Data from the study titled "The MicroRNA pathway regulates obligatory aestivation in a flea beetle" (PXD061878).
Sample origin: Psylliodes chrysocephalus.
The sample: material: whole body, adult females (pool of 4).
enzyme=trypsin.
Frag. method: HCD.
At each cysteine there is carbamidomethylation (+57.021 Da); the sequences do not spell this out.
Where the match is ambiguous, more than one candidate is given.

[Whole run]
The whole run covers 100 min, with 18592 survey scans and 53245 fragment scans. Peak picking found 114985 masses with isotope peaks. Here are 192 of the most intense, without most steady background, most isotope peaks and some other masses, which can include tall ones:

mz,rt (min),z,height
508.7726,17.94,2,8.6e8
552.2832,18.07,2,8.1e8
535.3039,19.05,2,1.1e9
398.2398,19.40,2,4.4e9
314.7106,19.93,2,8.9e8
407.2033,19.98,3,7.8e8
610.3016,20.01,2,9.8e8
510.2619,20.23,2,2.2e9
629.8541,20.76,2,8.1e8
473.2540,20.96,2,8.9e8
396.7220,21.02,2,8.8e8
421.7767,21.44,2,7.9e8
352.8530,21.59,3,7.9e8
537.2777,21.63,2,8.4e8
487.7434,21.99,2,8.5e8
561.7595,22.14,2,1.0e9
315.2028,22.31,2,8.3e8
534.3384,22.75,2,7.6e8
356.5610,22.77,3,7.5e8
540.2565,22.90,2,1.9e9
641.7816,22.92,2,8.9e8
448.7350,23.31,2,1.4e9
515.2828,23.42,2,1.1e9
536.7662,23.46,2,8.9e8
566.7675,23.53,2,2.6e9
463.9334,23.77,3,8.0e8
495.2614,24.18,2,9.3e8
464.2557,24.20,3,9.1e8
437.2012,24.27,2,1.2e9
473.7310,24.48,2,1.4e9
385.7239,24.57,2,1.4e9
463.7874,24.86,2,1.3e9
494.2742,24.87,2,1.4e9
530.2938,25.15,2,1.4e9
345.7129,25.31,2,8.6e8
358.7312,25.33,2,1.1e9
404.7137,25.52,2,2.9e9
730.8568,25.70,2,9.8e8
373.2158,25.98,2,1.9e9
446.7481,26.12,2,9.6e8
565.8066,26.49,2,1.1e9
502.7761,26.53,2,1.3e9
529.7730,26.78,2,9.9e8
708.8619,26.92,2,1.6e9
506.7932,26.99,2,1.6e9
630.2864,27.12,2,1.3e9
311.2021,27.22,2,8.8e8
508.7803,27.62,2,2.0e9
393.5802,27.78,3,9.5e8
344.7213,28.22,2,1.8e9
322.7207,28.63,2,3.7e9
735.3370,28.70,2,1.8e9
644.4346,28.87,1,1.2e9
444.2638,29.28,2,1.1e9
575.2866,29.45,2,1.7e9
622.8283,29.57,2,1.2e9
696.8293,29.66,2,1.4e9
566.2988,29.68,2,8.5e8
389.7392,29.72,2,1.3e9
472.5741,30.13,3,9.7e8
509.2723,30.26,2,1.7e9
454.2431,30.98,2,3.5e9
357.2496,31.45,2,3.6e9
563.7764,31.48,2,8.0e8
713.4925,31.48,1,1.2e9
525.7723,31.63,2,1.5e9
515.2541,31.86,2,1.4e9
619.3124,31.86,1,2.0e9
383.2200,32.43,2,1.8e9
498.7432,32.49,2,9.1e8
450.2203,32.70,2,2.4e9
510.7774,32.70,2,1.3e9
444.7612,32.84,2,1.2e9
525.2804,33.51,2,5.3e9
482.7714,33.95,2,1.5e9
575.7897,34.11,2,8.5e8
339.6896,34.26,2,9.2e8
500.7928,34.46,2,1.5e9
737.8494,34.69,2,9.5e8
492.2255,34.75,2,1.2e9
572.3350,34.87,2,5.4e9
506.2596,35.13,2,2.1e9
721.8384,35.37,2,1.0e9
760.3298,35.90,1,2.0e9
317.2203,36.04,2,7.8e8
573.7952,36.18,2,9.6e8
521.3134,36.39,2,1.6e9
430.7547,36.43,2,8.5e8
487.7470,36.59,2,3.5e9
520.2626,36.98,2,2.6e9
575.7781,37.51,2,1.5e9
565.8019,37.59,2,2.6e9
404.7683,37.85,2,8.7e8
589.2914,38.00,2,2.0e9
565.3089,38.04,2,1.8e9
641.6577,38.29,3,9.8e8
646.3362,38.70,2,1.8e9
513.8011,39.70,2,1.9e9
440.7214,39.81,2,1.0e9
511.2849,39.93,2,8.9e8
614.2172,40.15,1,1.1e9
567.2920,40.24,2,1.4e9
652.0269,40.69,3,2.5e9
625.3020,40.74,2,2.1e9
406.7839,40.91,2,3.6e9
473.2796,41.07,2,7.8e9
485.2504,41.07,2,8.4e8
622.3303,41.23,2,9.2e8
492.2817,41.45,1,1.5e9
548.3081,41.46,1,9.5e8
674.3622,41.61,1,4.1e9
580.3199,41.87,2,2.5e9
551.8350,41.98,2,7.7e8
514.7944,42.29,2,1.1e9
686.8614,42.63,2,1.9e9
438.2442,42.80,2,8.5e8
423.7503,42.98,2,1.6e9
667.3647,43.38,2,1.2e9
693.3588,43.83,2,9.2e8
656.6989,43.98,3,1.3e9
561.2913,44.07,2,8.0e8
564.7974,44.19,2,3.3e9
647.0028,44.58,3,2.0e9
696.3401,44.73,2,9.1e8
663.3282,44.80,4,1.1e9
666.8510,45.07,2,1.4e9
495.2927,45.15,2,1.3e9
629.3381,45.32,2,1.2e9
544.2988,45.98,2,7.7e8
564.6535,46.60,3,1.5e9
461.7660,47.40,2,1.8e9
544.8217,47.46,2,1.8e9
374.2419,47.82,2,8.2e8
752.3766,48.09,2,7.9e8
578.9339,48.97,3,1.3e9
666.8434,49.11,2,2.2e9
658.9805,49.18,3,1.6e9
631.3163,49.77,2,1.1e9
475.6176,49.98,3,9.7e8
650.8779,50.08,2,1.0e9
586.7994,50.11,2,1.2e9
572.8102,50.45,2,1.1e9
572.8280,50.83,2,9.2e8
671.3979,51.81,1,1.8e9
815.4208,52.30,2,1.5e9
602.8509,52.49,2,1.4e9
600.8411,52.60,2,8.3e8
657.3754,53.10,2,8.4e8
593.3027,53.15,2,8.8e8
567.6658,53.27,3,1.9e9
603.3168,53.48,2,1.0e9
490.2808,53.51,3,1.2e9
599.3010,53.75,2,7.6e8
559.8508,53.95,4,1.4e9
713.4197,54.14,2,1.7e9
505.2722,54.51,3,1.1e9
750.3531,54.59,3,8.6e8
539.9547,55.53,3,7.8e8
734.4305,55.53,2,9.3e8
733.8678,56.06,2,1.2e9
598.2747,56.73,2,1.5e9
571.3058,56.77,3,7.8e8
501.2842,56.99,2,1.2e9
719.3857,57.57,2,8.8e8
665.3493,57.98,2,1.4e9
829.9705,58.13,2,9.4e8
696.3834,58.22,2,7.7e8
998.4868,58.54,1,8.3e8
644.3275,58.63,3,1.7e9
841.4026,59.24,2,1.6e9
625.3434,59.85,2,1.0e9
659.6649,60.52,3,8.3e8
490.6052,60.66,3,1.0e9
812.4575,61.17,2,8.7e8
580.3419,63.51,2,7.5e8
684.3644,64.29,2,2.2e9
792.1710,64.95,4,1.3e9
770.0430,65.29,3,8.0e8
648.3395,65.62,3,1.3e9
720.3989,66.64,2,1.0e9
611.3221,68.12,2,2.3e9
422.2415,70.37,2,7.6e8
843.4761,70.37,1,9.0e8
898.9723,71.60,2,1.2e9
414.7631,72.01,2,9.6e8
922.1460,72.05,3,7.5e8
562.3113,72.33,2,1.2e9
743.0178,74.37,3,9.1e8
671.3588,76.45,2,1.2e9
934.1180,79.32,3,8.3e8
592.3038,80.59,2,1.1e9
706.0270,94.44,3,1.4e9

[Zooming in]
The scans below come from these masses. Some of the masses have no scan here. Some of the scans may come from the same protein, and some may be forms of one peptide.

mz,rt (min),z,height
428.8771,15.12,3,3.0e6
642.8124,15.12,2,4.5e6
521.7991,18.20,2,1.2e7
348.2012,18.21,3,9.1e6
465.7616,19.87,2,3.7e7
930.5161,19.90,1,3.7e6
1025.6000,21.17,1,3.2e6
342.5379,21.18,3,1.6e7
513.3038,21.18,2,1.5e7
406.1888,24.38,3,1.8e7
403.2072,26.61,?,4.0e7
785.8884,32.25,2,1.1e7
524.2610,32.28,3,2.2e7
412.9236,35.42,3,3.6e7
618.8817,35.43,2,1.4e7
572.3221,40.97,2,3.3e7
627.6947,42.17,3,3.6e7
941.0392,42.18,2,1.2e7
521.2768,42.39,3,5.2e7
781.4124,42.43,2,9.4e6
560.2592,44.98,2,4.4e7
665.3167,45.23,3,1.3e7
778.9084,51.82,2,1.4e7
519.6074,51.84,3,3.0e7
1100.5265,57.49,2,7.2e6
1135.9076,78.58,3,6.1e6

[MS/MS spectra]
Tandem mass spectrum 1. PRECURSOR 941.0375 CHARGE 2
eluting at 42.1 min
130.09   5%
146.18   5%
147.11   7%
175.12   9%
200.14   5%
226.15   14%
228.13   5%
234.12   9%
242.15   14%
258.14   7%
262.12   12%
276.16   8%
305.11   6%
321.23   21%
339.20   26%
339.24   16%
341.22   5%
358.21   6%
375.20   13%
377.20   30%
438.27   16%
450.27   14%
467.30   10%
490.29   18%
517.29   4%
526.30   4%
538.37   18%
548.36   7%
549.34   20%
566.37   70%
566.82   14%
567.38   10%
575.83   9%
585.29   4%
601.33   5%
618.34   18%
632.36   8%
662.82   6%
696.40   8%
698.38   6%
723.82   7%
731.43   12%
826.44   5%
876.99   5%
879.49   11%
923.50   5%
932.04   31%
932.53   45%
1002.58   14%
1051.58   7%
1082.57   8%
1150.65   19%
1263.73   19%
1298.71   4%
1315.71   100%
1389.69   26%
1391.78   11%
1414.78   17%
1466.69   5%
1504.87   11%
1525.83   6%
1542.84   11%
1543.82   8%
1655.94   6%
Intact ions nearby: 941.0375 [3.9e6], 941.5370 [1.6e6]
Fragment ions:
147.11 → y1 +K
276.16 → y2 +E
377.20 → y3 +T
490.29 → y4 +I
618.34 → y5 +Q
731.43 → y6 +I
1002.58 → y9 +ATV
1315.71 → y12 +PTD
1414.78 → y13 +V
1542.84 → y14 +Q
1655.94 → y15 +I
876.99 → y16²⁺ +P
226.15 → b2 +KP
339.24 → b3 +I
467.30 → b4 +Q
566.37 → b5 +V
879.49 → b8 +PTD
1051.58 → b10 +AT
526.30 → b10²⁺
1150.65 → b11 +V
575.83 → b11²⁺
1263.73 → b12 +I
632.36 → b12²⁺
1391.78 → b13 +Q
696.40 → b13²⁺
1504.87 → b14 +I
130.09 → y1-NH3
258.14 → y2-H2O
601.33 → y5-NH3
1298.71 → y12-NH3
1525.83 → y14-NH3
321.23 → b3-H2O
450.27 → b4-NH3
548.36 → b5-H2O
549.34 → b5-NH3
517.29 → b10-H2O²⁺
566.82 → b11-H2O²⁺
538.37 → a5
932.04 → p-H2O²⁺
932.53 → p-NH3²⁺
200.14 → internal QV-CO
228.13 → internal QV
242.15 → internal IQ
339.20 → internal PIQ
341.22 → internal IQV
Assignment: KPIQVPTDATVIQITEK - almost certain, 99%
Protein: Fatty acid synthase (PSYICH_LOCUS15116, A0A9P0DBQ1)

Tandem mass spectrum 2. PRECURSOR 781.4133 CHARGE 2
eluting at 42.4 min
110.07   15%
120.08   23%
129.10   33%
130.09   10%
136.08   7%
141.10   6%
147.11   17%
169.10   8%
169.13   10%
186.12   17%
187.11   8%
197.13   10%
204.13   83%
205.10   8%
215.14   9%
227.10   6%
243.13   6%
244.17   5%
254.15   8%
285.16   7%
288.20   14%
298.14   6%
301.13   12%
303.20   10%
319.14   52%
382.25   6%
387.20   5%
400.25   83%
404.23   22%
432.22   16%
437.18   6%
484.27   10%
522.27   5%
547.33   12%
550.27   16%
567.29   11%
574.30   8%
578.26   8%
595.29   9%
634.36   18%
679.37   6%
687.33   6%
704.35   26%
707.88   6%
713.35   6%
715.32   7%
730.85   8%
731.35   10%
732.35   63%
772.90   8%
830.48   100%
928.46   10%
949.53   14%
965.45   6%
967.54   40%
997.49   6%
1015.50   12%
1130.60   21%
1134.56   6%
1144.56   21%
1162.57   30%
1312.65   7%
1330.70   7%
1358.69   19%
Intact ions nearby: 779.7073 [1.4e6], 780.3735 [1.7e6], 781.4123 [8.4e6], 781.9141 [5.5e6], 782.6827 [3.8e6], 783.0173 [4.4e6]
Fragment ions:
147.11 → y1 +K
204.13 → y2 +G
303.20 → y3 +V
400.25 → y4 +P
547.33 → y5 +F
634.36 → y6 +S
830.48 → y8 +PV
967.54 → y9 +H
484.27 → y9²⁺
1130.60 → y10 +Y
679.37 → y12²⁺ +NL
707.88 → y13²⁺ +G
205.10 → b2 +FG
319.14 → b3 +N
432.22 → b4 +L
595.29 → b5 +Y
732.35 → b6 +H
928.46 → b8 +PV
1015.50 → b9 +S
1162.57 → b10 +F
1358.69 → b12 +PV
129.10 → y1-H2O
130.09 → y1-NH3
186.12 → y2-H2O
187.11 → y2-NH3
382.25 → y4-H2O
949.53 → y9-H2O
301.13 → b3-H2O
578.26 → b5-NH3
715.32 → b6-NH3
997.49 → b9-H2O
1144.56 → b10-H2O
404.23 → a4
567.29 → a5
704.35 → a6
1330.70 → a12
772.90 → p-NH3²⁺
169.13 → internal PV-CO
197.13 → internal PV
254.15 → internal PVG
110.07 → imm(H)
120.08 → imm(F)
136.08 → imm(Y)
Assignment: FGNLYHPVSFPVGK - almost certain, 99%
Protein: Fatty acid synthase (PSYICH_LOCUS15116, A0A9P0DBQ1)

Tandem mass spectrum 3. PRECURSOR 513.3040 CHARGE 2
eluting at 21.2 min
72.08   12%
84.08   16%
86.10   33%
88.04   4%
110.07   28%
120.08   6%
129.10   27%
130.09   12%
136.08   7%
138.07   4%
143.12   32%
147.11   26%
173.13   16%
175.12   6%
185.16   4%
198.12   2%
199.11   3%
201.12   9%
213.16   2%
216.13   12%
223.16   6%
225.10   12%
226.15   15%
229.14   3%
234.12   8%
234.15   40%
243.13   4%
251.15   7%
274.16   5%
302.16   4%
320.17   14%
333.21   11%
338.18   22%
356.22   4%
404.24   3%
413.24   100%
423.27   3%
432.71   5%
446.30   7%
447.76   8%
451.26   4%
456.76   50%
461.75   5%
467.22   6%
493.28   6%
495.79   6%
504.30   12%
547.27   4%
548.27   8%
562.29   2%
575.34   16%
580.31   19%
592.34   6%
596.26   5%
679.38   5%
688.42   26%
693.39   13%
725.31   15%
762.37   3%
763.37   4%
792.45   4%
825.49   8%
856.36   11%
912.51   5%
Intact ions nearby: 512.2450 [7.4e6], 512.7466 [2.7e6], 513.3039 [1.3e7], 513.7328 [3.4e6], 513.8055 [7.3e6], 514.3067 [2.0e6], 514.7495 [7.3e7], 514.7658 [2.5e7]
Fragment ions:
147.11 → y1 +K
234.15 → y2 +S
333.21 → y3 +V
446.30 → y4 +I
575.34 → y5 +E
688.42 → y6 +L
825.49 → y7 +H
413.24 → y7²⁺
912.51 → y8 +S
456.76 → y8²⁺
201.12 → b2 +LS
338.18 → b3 +H
451.26 → b4 +L
580.31 → b5 +E
693.39 → b6 +I
792.45 → b7 +V
129.10 → y1-H2O
130.09 → y1-NH3
216.13 → y2-H2O
404.24 → y7-H2O²⁺
447.76 → y8-H2O²⁺
320.17 → b3-H2O
562.29 → b5-H2O
173.13 → a2
423.27 → a4
504.30 → p-H2O²⁺
185.16 → internal IV-CO
213.16 → internal IV
223.16 → internal HL-CO
225.10 → internal SH
243.13 → internal LE
251.15 → internal HL
356.22 → internal LEI
467.22 → internal SHLE
493.28 → internal HLEI
72.08 → imm(V)
84.08 → imm(K-NH3)
86.10 → imm(L/I)
110.07 → imm(H)
Assignment: LSHLEIVSK - almost certain, 99%
Protein: Fatty acid synthase (PSYICH_LOCUS15116, A0A9P0DBQ1)

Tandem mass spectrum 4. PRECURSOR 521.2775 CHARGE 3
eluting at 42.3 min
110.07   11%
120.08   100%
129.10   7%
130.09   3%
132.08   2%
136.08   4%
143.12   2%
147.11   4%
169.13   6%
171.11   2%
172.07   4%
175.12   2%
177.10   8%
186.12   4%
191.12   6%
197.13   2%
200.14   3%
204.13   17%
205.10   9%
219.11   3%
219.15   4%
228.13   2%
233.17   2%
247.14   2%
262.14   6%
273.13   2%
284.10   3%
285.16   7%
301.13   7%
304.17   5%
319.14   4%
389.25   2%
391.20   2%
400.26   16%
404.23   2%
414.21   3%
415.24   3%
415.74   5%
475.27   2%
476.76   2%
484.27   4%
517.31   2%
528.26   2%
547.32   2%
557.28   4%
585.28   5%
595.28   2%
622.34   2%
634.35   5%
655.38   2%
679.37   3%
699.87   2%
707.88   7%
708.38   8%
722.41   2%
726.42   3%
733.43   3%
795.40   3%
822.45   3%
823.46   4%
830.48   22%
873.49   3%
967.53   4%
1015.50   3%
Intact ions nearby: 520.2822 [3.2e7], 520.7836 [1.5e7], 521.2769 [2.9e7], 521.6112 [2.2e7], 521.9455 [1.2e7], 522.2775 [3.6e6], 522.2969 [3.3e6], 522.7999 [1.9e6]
Same neutral mass as scan 2, in a different charge state and at about the same time. The peaks in common include that scan's y4, y5, y6, y8, y9, y9²⁺, y12²⁺ and y13²⁺.
Fragment ions:
147.11 → y1 +K
204.13 → y2 +G
400.26 → y4 +PV
547.32 → y5 +F
634.35 → y6 +S
733.43 → y7 +V
830.48 → y8 +P
415.74 → y8²⁺
967.53 → y9 +H
484.27 → y9²⁺
622.34 → y11²⁺ +LY
679.37 → y12²⁺ +N
707.88 → y13²⁺ +G
205.10 → b2 +FG
319.14 → b3 +N
595.28 → b5 +LY
1015.50 → b9
129.10 → y1-H2O
130.09 → y1-NH3
186.12 → y2-H2O
475.27 → y9-H2O²⁺
557.28 → y10-NH3²⁺
301.13 → b3-H2O
414.21 → b4-H2O
177.10 → a2
169.13 → internal PV-CO
172.07 → internal GN
197.13 → internal PV
200.14 → internal NL-CO
228.13 → internal NL
285.16 → internal GNL
391.20 → internal NLY
110.07 → imm(H)
120.08 → imm(F)
136.08 → imm(Y)
708.38 → y13²⁺ isotope
Assignment: FGNLYHPVSFPVGK - almost certain, 99%
Protein: Fatty acid synthase (PSYICH_LOCUS15116, A0A9P0DBQ1)

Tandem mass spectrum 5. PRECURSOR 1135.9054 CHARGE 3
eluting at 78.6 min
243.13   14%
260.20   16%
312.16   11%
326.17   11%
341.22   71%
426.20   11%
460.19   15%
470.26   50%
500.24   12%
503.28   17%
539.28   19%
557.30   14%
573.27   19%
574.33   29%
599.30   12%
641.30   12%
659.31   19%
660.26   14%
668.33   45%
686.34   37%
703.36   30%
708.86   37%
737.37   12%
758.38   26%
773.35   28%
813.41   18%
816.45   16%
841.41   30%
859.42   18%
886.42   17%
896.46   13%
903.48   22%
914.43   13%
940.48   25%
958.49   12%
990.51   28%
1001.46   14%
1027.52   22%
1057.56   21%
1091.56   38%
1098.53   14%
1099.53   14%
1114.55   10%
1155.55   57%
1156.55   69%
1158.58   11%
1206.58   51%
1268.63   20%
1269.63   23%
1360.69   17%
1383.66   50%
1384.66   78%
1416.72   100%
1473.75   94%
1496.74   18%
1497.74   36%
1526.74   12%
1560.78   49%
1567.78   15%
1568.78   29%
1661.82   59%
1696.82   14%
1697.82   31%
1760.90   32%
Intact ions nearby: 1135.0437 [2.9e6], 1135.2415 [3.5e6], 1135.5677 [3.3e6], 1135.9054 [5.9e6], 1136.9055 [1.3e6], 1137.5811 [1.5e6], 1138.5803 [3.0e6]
Fragment ions:
260.20 → y2 +IK
503.28 → y4 +NE
574.33 → y5 +A
703.36 → y6 +E
816.45 → y7 +L
903.48 → y8 +S
990.51 → y9 +S
1091.56 → y10 +T
1206.58 → y11 +D
1416.72 → y13 +PI
708.86 → y13²⁺
1473.75 → y14 +G
737.37 → y14²⁺
1560.78 → y15 +S
1661.82 → y16 +T
1760.90 → y17 +V
341.22 → b3 +NII
470.26 → b4 +E
557.30 → b5 +S
686.34 → b6 +E
914.43 → b8 +PM
1027.52 → b9 +L
1114.55 → b10 +S
539.28 → b5-H2O
668.33 → b6-H2O
1526.74 → b14-H2O
243.13 → internal IE
326.17 → internal PID
659.31 → internal PMLSTE
Assignment: NIIESEPMLSTEVTVVTSGPIDTSSLEANEIK with an M+2 precursor - almost certain, 99%
Protein: Fatty acid synthase (PSYICH_LOCUS15116, A0A9P0DBQ1)

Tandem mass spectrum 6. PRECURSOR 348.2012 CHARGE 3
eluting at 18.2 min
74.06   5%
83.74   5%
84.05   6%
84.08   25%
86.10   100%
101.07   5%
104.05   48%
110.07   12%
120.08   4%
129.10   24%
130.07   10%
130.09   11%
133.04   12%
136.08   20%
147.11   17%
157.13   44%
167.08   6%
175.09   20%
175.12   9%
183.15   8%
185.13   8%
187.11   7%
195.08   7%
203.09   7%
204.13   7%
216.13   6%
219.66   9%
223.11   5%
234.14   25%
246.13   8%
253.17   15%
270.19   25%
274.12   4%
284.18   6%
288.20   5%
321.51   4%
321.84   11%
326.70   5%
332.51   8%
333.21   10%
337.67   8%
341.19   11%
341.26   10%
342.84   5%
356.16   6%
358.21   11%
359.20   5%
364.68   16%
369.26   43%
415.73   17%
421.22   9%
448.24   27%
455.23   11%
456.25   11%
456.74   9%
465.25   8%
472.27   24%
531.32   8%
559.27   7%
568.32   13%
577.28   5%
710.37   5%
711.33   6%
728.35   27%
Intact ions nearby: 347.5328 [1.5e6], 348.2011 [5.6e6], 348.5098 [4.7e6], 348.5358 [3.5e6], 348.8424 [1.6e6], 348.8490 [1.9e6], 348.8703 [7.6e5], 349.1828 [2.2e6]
Fragment ions:
147.11 → y1 +K
74.06 → y1²⁺
234.14 → y2 +S
333.21 → y3 +V
448.24 → y4 +D
577.28 → y5 +E
337.67 → y6²⁺ +P
465.25 → y8²⁺ +RV
270.19 → b2 +IR
369.26 → b3 +V
710.37 → b6 +PED
129.10 → y1-H2O
130.09 → y1-NH3
216.13 → y2-H2O
559.27 → y5-H2O
456.25 → y8-H2O²⁺
456.74 → y8-NH3²⁺
253.17 → b2-NH3
341.26 → a3
84.05 → imm(E-H2O)
84.08 → imm(K-NH3)
86.10 → imm(L/I)
Assignment: IRVPEDVSK - almost certain, 99%
Protein: Fatty acid synthase (PSYICH_LOCUS15116, A0A9P0DBQ1)
Probable co-eluting peptide: MAICINHGK (3+), giving b2 203.09, y2 204.13, y3 341.19, y4 455.23, y5 568.32, y6 728.35

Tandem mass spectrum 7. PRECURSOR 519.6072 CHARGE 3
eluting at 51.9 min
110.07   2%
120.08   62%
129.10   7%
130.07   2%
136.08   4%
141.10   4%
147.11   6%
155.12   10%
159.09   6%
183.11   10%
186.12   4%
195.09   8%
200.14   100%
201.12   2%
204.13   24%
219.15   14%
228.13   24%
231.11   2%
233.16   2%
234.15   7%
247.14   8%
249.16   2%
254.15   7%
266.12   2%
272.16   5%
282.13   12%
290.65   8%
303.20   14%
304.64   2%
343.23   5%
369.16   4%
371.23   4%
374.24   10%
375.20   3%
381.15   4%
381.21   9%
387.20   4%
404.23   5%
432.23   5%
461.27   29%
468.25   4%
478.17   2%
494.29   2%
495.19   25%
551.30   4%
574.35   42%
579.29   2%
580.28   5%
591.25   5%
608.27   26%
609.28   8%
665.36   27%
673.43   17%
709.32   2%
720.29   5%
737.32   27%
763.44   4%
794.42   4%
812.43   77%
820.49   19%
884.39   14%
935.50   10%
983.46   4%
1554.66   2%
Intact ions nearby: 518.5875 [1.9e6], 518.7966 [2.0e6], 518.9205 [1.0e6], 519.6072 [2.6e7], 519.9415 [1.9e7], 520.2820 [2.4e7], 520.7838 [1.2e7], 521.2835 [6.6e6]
Fragment ions:
147.11 → y1 +K
204.13 → y2 +G
303.20 → y3 +V
374.24 → y4 +A
461.27 → y5 +S
574.35 → y6 +L
673.43 → y7 +V
820.49 → y8 +F
195.09 → b2 +GH
266.12 → b3 +A
381.15 → b4 +D
495.19 → b5 +N
304.64 → b6²⁺ +L
737.32 → b7 +E
369.16 → b7²⁺
884.39 → b8 +F
983.46 → b9 +V
129.10 → y1-H2O
186.12 → y2-H2O
478.17 → b5-NH3
591.25 → b6-NH3
720.29 → b7-NH3
709.32 → a7
183.11 → internal LS-H2O
201.12 → internal LS
219.15 → internal FV-CO
247.14 → internal FV
254.15 → internal LSA-H2O
272.16 → internal LSA
371.23 → internal VLSA
110.07 → imm(H)
120.08 → imm(F)
Assignment: GHADNLEFVLSAVGK - almost certain, 99%
Protein: Fatty acid synthase (PSYICH_LOCUS15116, A0A9P0DBQ1)
Probable co-eluting peptide: NIFGGGLFSK (2+), giving b2 228.13, y2 234.15, b3 375.20, y3 381.21, b4 432.23, y7 665.36, y8 812.43

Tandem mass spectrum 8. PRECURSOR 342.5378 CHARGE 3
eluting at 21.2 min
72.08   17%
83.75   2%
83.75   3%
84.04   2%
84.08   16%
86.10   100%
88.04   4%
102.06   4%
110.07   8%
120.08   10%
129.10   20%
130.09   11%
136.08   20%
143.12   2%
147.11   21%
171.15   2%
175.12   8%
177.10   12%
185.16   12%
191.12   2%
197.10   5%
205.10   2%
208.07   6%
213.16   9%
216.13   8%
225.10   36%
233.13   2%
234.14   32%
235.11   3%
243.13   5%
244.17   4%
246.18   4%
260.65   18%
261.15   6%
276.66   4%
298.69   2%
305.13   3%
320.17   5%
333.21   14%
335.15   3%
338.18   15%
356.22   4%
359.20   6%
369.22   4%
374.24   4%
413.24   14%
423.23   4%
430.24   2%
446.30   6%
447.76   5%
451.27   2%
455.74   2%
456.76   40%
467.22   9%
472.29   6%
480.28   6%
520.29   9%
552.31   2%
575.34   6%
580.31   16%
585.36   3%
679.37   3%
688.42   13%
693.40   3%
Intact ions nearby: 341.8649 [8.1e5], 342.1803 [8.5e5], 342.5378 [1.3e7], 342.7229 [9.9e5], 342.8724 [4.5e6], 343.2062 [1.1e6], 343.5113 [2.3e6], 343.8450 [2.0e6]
Same neutral mass as scan 3, at another charge and at about the same time. The peaks in common include that scan's y1, y2, y3, y4, y5, y6, y7²⁺ and y8²⁺.
Fragment ions:
147.11 → y1 +K
234.14 → y2 +S
333.21 → y3 +V
446.30 → y4 +I
575.34 → y5 +E
688.42 → y6 +L
413.24 → y7²⁺ +H
456.76 → y8²⁺ +S
338.18 → b3 +LSH
451.27 → b4 +L
580.31 → b5 +E
693.40 → b6 +I
129.10 → y1-H2O
130.09 → y1-NH3
216.13 → y2-H2O
447.76 → y8-H2O²⁺
320.17 → b3-H2O
552.31 → a5
185.16 → internal IV-CO
197.10 → internal SH-CO
213.16 → internal IV
225.10 → internal SH
243.13 → internal LE
356.22 → internal LEI
467.22 → internal SHLE
72.08 → imm(V)
84.04 → imm(E-H2O)
84.08 → imm(K-NH3)
86.10 → imm(L/I)
102.06 → imm(E)
110.07 → imm(H)
Assignment: LSHLEIVSK - almost certain, 99%
Protein: Fatty acid synthase (PSYICH_LOCUS15116, A0A9P0DBQ1)

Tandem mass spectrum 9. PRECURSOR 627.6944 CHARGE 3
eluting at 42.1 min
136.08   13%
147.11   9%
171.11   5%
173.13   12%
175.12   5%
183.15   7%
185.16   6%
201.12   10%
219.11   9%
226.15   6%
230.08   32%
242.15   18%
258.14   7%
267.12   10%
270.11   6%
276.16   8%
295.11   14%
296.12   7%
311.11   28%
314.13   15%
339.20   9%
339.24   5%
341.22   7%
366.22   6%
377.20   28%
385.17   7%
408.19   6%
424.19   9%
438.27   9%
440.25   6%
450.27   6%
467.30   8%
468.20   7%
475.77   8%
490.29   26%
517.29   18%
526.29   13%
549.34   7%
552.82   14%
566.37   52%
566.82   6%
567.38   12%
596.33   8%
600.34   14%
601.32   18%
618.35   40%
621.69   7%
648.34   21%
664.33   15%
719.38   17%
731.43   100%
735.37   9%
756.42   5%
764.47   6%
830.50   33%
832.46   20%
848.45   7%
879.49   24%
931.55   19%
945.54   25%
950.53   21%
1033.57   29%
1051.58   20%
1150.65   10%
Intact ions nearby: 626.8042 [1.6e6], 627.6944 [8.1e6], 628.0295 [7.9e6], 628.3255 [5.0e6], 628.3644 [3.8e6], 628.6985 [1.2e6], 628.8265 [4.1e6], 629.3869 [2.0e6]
Same neutral mass as scan 1, at another charge and at about the same time. Recurring here: scan 1's b10²⁺, b11, y1, y2, y3, y4, y5 and y6.
Fragment ions:
147.11 → y1 +K
276.16 → y2 +E
377.20 → y3 +T
490.29 → y4 +I
618.35 → y5 +Q
731.43 → y6 +I
366.22 → y6²⁺
830.50 → y7 +V
931.55 → y8 +T
226.15 → b2 +KP
339.24 → b3 +I
467.30 → b4 +Q
566.37 → b5 +V
764.47 → b7 +PT
879.49 → b8 +D
440.25 → b8²⁺
950.53 → b9 +A
475.77 → b9²⁺
1051.58 → b10 +T
526.29 → b10²⁺
1150.65 → b11 +V
258.14 → y2-H2O
600.34 → y5-H2O
601.32 → y5-NH3
450.27 → b4-NH3
549.34 → b5-NH3
1033.57 → b10-H2O
517.29 → b10-H2O²⁺
566.82 → b11-H2O²⁺
621.69 → p-H2O³⁺
173.13 → internal TV-CO
201.12 → internal TV
242.15 → internal IQ
296.12 → internal PTD-H2O
314.13 → internal PTD
339.20 → internal PIQ
341.22 → internal IQV
385.17 → internal PTDA
438.27 → internal PIQV
Assignment: KPIQVPTDATVIQITEK - almost certain, 99%
Protein: Fatty acid synthase (PSYICH_LOCUS15116, A0A9P0DBQ1)
Probable co-eluting peptide: YM[+15.9949]ILAPATMTK (2+), giving b2 311.11, b3 424.19, y6 648.34, y7 719.38, y8 832.46, y9 945.54

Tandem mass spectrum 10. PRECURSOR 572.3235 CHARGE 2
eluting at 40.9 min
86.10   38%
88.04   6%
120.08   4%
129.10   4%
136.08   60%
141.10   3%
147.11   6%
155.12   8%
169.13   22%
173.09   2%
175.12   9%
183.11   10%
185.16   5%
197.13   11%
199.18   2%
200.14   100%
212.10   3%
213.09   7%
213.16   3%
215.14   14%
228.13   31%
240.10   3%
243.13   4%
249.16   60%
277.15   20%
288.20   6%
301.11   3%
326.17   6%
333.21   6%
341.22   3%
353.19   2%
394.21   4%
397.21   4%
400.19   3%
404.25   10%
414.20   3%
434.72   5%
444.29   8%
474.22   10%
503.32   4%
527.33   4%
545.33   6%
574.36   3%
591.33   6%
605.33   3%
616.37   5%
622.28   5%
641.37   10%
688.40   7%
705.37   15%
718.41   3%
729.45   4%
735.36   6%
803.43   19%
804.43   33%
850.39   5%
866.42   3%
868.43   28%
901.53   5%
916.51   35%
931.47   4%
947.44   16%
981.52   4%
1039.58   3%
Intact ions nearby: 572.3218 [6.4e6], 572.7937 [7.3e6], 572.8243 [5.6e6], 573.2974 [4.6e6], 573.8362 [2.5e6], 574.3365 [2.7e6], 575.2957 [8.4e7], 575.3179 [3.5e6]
Fragment ions:
147.11 → y1 +K
333.21 → y3 +SV
404.25 → y4 +A
503.32 → y5 +V
574.36 → y6 +A
688.40 → y7 +N
803.43 → y8 +D
916.51 → y9 +I
228.13 → b2 +NI
341.22 → b3 +I
129.10 → y1-H2O
200.14 → a2
301.11 → internal DNA
400.19 → internal DNAV
414.20 → internal IDNA
86.10 → imm(L/I)
88.04 → imm(D)
Assignment: NIIDNAVASVK - almost certain, 99%
Protein: Fatty acid synthase (PSYICH_LOCUS15116, A0A9P0DBQ1)

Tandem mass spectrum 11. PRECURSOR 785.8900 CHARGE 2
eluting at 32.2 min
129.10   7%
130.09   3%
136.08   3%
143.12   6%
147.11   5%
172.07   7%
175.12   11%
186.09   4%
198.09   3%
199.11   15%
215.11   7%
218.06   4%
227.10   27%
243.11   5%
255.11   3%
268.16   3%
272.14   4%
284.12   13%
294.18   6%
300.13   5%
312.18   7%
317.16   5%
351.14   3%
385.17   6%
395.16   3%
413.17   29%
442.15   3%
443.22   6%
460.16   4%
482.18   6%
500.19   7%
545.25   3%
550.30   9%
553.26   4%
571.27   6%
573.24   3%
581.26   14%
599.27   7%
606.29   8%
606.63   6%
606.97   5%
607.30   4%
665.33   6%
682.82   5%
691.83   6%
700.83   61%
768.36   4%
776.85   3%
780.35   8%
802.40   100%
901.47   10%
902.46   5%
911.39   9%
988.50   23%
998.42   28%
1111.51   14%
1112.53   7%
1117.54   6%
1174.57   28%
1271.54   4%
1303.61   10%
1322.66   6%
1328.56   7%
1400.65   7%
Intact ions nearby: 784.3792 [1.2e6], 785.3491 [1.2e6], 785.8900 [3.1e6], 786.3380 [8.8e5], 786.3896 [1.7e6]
Fragment ions:
175.12 → y1 +R
312.18 → y2 +H
443.22 → y3 +M
606.29 → y4 +Y
802.40 → y6 +PV
901.47 → y7 +V
988.50 → y8 +S
1117.54 → y9 +E
1174.57 → y10 +G
1303.61 → y11 +E
1400.65 → y12 +P
700.83 → y12²⁺
268.16 → b3 +GLP
691.83 → y12-H2O²⁺
143.12 → a2
199.11 → internal PE-CO
227.10 → internal PE
284.12 → internal PEG
413.17 → internal PEGE
500.19 → internal PEGES
599.27 → internal PEGESV
136.08 → imm(Y)
Assignment: GLPEGESVPVYMHR - almost certain, 99%
Protein: Fatty acid synthase (PSYICH_LOCUS15116, A0A9P0DBQ1)

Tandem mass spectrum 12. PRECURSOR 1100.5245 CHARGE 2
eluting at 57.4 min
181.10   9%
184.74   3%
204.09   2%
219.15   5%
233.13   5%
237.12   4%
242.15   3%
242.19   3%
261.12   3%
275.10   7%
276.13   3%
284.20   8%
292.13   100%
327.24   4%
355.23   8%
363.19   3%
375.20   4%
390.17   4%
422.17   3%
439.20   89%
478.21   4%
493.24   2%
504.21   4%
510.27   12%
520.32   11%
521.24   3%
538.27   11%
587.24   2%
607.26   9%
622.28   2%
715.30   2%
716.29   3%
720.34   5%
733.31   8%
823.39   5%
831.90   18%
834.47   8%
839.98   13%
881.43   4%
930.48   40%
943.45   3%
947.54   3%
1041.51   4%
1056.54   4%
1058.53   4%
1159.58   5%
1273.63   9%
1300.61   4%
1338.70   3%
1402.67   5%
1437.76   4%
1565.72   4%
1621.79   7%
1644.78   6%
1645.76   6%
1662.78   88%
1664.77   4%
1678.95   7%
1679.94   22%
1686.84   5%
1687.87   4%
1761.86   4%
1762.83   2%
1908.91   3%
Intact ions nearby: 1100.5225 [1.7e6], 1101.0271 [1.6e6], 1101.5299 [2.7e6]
Fragment ions:
363.19 → y3 +SEK
478.21 → y4 +D
607.26 → y5 +E
720.34 → y6 +I
930.48 → y8 +PL
1058.53 → y9 +Q
1159.58 → y10 +T
1273.63 → y11 +N
1402.67 → y12 +E
1565.72 → y13 +Y
1662.78 → y14 +P
831.90 → y14²⁺
1761.86 → y15 +V
881.43 → y15²⁺
1908.91 → y16 +F
292.13 → b2 +YQ
439.20 → b3 +F
538.27 → b4 +V
1041.51 → y9-NH3
1644.78 → y14-H2O
1645.76 → y14-NH3
823.39 → y14-NH3²⁺
275.10 → b2-NH3
422.17 → b3-NH3
521.24 → b4-NH3
510.27 → a4
233.13 → internal PY-CO
261.12 → internal PY
276.13 → internal QF
375.20 → internal QFV
390.17 → internal PYE
504.21 → internal PYEN
733.31 → internal PYENTQ
Assignment: YQFVPYENTQPLIEDSEK - almost certain, 99%
Protein: Fatty acid synthase (PSYICH_LOCUS15116, A0A9P0DBQ1)

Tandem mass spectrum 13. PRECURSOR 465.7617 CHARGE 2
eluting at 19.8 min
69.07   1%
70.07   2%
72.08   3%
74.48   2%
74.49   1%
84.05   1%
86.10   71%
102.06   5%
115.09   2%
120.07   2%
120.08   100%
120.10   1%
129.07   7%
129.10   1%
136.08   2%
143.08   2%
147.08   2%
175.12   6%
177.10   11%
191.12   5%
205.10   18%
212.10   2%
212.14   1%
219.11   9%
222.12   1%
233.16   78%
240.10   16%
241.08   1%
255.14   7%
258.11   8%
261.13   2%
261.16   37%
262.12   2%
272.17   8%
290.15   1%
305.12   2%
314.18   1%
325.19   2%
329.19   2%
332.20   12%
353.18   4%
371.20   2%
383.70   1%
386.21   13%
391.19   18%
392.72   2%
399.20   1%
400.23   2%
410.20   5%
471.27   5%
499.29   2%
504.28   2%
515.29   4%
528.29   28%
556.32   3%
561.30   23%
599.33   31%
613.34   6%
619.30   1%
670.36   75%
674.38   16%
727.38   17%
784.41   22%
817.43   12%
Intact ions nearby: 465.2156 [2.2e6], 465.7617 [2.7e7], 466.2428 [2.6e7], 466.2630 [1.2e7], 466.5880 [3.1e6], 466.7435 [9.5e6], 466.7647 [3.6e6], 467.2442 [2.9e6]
Fragment ions:
175.12 → y1 +R
272.17 → y2 +P
400.23 → y3 +Q
471.27 → y4 +A
528.29 → y5 +G
599.33 → y6 +A
670.36 → y7 +A
817.43 → y8 +F
261.16 → b2 +IF
332.20 → b3 +A
255.14 → y2-NH3
314.18 → b3-H2O
233.16 → a2
115.09 → internal AA-CO
129.07 → internal AG
143.08 → internal AA
191.12 → internal FA-CO
219.11 → internal FA
290.15 → internal FAA
70.07 → imm(P)
84.05 → imm(Q-NH3)
86.10 → imm(L/I)
120.08 → imm(F)
Assignment: IFAAGAQPR - almost certain, 99%
Protein: Fatty acid synthase (PSYICH_LOCUS15116, A0A9P0DBQ1)
Probable co-eluting peptide: EQLGISER (2+), giving b2 258.11, y3 391.19, y4 504.28, y5 561.30, y6 674.38

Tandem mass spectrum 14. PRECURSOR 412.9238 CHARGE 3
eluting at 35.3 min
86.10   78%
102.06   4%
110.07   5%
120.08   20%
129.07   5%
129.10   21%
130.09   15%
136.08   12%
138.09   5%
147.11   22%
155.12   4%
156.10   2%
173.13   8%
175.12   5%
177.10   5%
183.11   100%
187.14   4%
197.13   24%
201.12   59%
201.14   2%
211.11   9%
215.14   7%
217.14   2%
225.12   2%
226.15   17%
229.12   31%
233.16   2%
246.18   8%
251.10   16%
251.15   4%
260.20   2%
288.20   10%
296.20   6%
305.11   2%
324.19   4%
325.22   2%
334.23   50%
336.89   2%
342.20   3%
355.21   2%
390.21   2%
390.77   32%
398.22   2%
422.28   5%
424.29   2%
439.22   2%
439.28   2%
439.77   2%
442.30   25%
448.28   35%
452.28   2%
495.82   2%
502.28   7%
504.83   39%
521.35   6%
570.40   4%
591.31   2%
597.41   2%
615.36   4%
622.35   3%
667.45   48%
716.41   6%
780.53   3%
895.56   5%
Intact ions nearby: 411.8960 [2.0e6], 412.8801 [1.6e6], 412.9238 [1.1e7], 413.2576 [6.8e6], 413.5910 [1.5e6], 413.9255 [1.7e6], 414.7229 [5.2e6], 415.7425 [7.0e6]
Fragment ions:
147.11 → y1 +K
246.18 → y2 +V
173.13 → y3²⁺ +V
442.30 → y4 +P
570.40 → y5 +K
667.45 → y6 +P
334.23 → y6²⁺
780.53 → y7 +L
390.77 → y7²⁺
895.56 → y8 +D
448.28 → y8²⁺
504.83 → y9²⁺ +L
336.89 → y9³⁺
229.12 → b2 +EV
342.20 → b3 +L
129.10 → y1-H2O
130.09 → y1-NH3
424.29 → y4-H2O
439.28 → y8-H2O²⁺
439.77 → y8-NH3²⁺
495.82 → y9-H2O²⁺
211.11 → b2-H2O
324.19 → b3-H2O
439.22 → b4-H2O
102.06 → a1
201.12 → a2
197.13 → internal PV
226.15 → internal PK
296.20 → internal PVV
325.22 → internal KPV
422.28 → internal PKPV
521.35 → internal PKPVV
86.10 → imm(L/I)
Assignment: EVLDLPKPVVK - almost certain, 99%
Protein: Fatty acid synthase (PSYICH_LOCUS15116, A0A9P0DBQ1)

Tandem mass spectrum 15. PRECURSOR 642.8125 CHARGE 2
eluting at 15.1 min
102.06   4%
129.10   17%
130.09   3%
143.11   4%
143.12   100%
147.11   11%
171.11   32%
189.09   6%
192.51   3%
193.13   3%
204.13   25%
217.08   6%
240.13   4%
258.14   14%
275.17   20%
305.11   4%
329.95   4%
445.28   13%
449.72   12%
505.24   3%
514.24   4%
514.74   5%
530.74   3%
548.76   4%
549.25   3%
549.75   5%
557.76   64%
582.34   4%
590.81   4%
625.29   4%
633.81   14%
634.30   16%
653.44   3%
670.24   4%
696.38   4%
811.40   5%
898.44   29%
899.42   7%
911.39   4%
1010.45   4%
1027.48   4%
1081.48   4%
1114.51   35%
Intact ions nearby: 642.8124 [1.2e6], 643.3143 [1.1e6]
Fragment ions:
147.11 → y1 +K
204.13 → y2 +G
275.17 → y3 +A
445.28 → y5 +GL
582.34 → y6 +H
696.38 → y7 +N
811.40 → y8 +D
898.44 → y9 +S
449.72 → y9²⁺
1027.48 → y10 +E
514.24 → y10²⁺
1114.51 → y11 +S
557.76 → y11²⁺
171.11 → b2 +GI
258.14 → b3 +S
1010.45 → b10
1081.48 → b11 +A
129.10 → y1-H2O
130.09 → y1-NH3
505.24 → y10-H2O²⁺
548.76 → y11-H2O²⁺
549.25 → y11-NH3²⁺
240.13 → b3-H2O
143.12 → a2
633.81 → p-H2O²⁺
634.30 → p-NH3²⁺
189.09 → internal SE-CO
217.08 → internal SE
102.06 → imm(E)
514.74 → y10²⁺ isotope
Assignment: GISESDNHGLAGK - almost certain, 99%
Protein: Fatty acid synthase (PSYICH_LOCUS15116, A0A9P0DBQ1)

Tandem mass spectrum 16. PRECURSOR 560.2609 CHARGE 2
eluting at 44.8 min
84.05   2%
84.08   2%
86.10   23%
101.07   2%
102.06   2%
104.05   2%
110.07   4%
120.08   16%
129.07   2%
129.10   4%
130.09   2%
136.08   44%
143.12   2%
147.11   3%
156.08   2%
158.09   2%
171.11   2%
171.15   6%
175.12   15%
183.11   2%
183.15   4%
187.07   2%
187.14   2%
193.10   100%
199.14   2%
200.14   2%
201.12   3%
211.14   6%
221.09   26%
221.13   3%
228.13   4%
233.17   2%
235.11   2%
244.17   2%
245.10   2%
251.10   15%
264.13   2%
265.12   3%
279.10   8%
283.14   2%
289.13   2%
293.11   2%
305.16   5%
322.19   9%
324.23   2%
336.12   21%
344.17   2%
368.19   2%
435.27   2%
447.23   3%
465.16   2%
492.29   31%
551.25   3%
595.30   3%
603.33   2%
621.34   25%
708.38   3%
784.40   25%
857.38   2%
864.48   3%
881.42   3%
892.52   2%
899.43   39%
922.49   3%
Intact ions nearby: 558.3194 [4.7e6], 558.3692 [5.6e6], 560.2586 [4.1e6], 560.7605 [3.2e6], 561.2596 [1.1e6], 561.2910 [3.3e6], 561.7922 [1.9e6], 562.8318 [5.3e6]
Fragment ions:
175.12 → y1 +R
322.19 → y2 +F
435.27 → y3 +I
492.29 → y4 +G
621.34 → y5 +E
784.40 → y6 +Y
899.43 → y7 +D
221.09 → b2 +GY
336.12 → b3 +D
158.09 → y1-NH3
305.16 → y2-NH3
603.33 → y5-H2O
881.42 → y7-H2O
193.10 → a2
143.12 → internal GI-CO
171.11 → internal GI
187.07 → internal EG
251.10 → internal YD-CO
265.12 → internal YE-CO
279.10 → internal YD
293.11 → internal YE
447.23 → internal EGIF
465.16 → internal DYEG
84.05 → imm(E-H2O)
86.10 → imm(L/I)
102.06 → imm(E)
120.08 → imm(F)
136.08 → imm(Y)
Assignment: GYDYEGIFR - almost certain, 99%
Protein: Fatty acid synthase (PSYICH_LOCUS15116, A0A9P0DBQ1)

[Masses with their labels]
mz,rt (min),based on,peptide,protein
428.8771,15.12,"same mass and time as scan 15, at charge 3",GISESDNHGLAGK,Fatty acid synthase (A0A9P0DBQ1)
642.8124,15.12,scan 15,GISESDNHGLAGK,Fatty acid synthase (A0A9P0DBQ1)
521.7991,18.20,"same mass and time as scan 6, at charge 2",IRVPEDVSK,Fatty acid synthase (A0A9P0DBQ1)
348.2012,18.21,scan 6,IRVPEDVSK,Fatty acid synthase (A0A9P0DBQ1)
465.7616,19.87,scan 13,IFAAGAQPR,Fatty acid synthase (A0A9P0DBQ1)
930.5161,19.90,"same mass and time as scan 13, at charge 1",IFAAGAQPR,Fatty acid synthase (A0A9P0DBQ1)
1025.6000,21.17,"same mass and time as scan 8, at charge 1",LSHLEIVSK,Fatty acid synthase (A0A9P0DBQ1)
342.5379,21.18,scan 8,LSHLEIVSK,Fatty acid synthase (A0A9P0DBQ1)
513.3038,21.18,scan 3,LSHLEIVSK,Fatty acid synthase (A0A9P0DBQ1)
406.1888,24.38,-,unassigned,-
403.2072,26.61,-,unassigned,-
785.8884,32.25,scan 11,GLPEGESVPVYMHR,Fatty acid synthase (A0A9P0DBQ1)
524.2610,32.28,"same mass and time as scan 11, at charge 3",GLPEGESVPVYMHR,Fatty acid synthase (A0A9P0DBQ1)
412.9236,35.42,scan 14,EVLDLPKPVVK,Fatty acid synthase (A0A9P0DBQ1)
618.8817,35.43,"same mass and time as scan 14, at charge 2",EVLDLPKPVVK,Fatty acid synthase (A0A9P0DBQ1)
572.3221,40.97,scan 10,NIIDNAVASVK,Fatty acid synthase (A0A9P0DBQ1)
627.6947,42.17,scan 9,KPIQVPTDATVIQITEK,Fatty acid synthase (A0A9P0DBQ1)
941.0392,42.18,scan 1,KPIQVPTDATVIQITEK,Fatty acid synthase (A0A9P0DBQ1)
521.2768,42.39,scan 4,FGNLYHPVSFPVGK,Fatty acid synthase (A0A9P0DBQ1)
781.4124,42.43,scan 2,FGNLYHPVSFPVGK,Fatty acid synthase (A0A9P0DBQ1)
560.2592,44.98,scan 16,GYDYEGIFR,Fatty acid synthase (A0A9P0DBQ1)
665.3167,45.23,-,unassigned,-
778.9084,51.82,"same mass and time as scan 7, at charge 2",GHADNLEFVLSAVGK,Fatty acid synthase (A0A9P0DBQ1)
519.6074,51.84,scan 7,GHADNLEFVLSAVGK,Fatty acid synthase (A0A9P0DBQ1)
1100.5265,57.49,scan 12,YQFVPYENTQPLIEDSEK,Fatty acid synthase (A0A9P0DBQ1)
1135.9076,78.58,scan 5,NIIESEPMLSTEVTVVTSGPIDTSSLEANEIK with an M+2 precursor,Fatty acid synthase (A0A9P0DBQ1)

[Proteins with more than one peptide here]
- Scans 1, 2, 3, 4, 5, 6, 7, 8, 9, 10, 11, 12, 13, 14, 15 and 16: 13 peptides of Fatty acid synthase (PSYICH_LOCUS15116, A0A9P0DBQ1). These scans cover residues 802-839, 968-987, 1008-1029, 1078-1091, 1126-1143, 1187-1218, 1248-1258, 1277-1285 and 1298-1314 of its 2380 residues.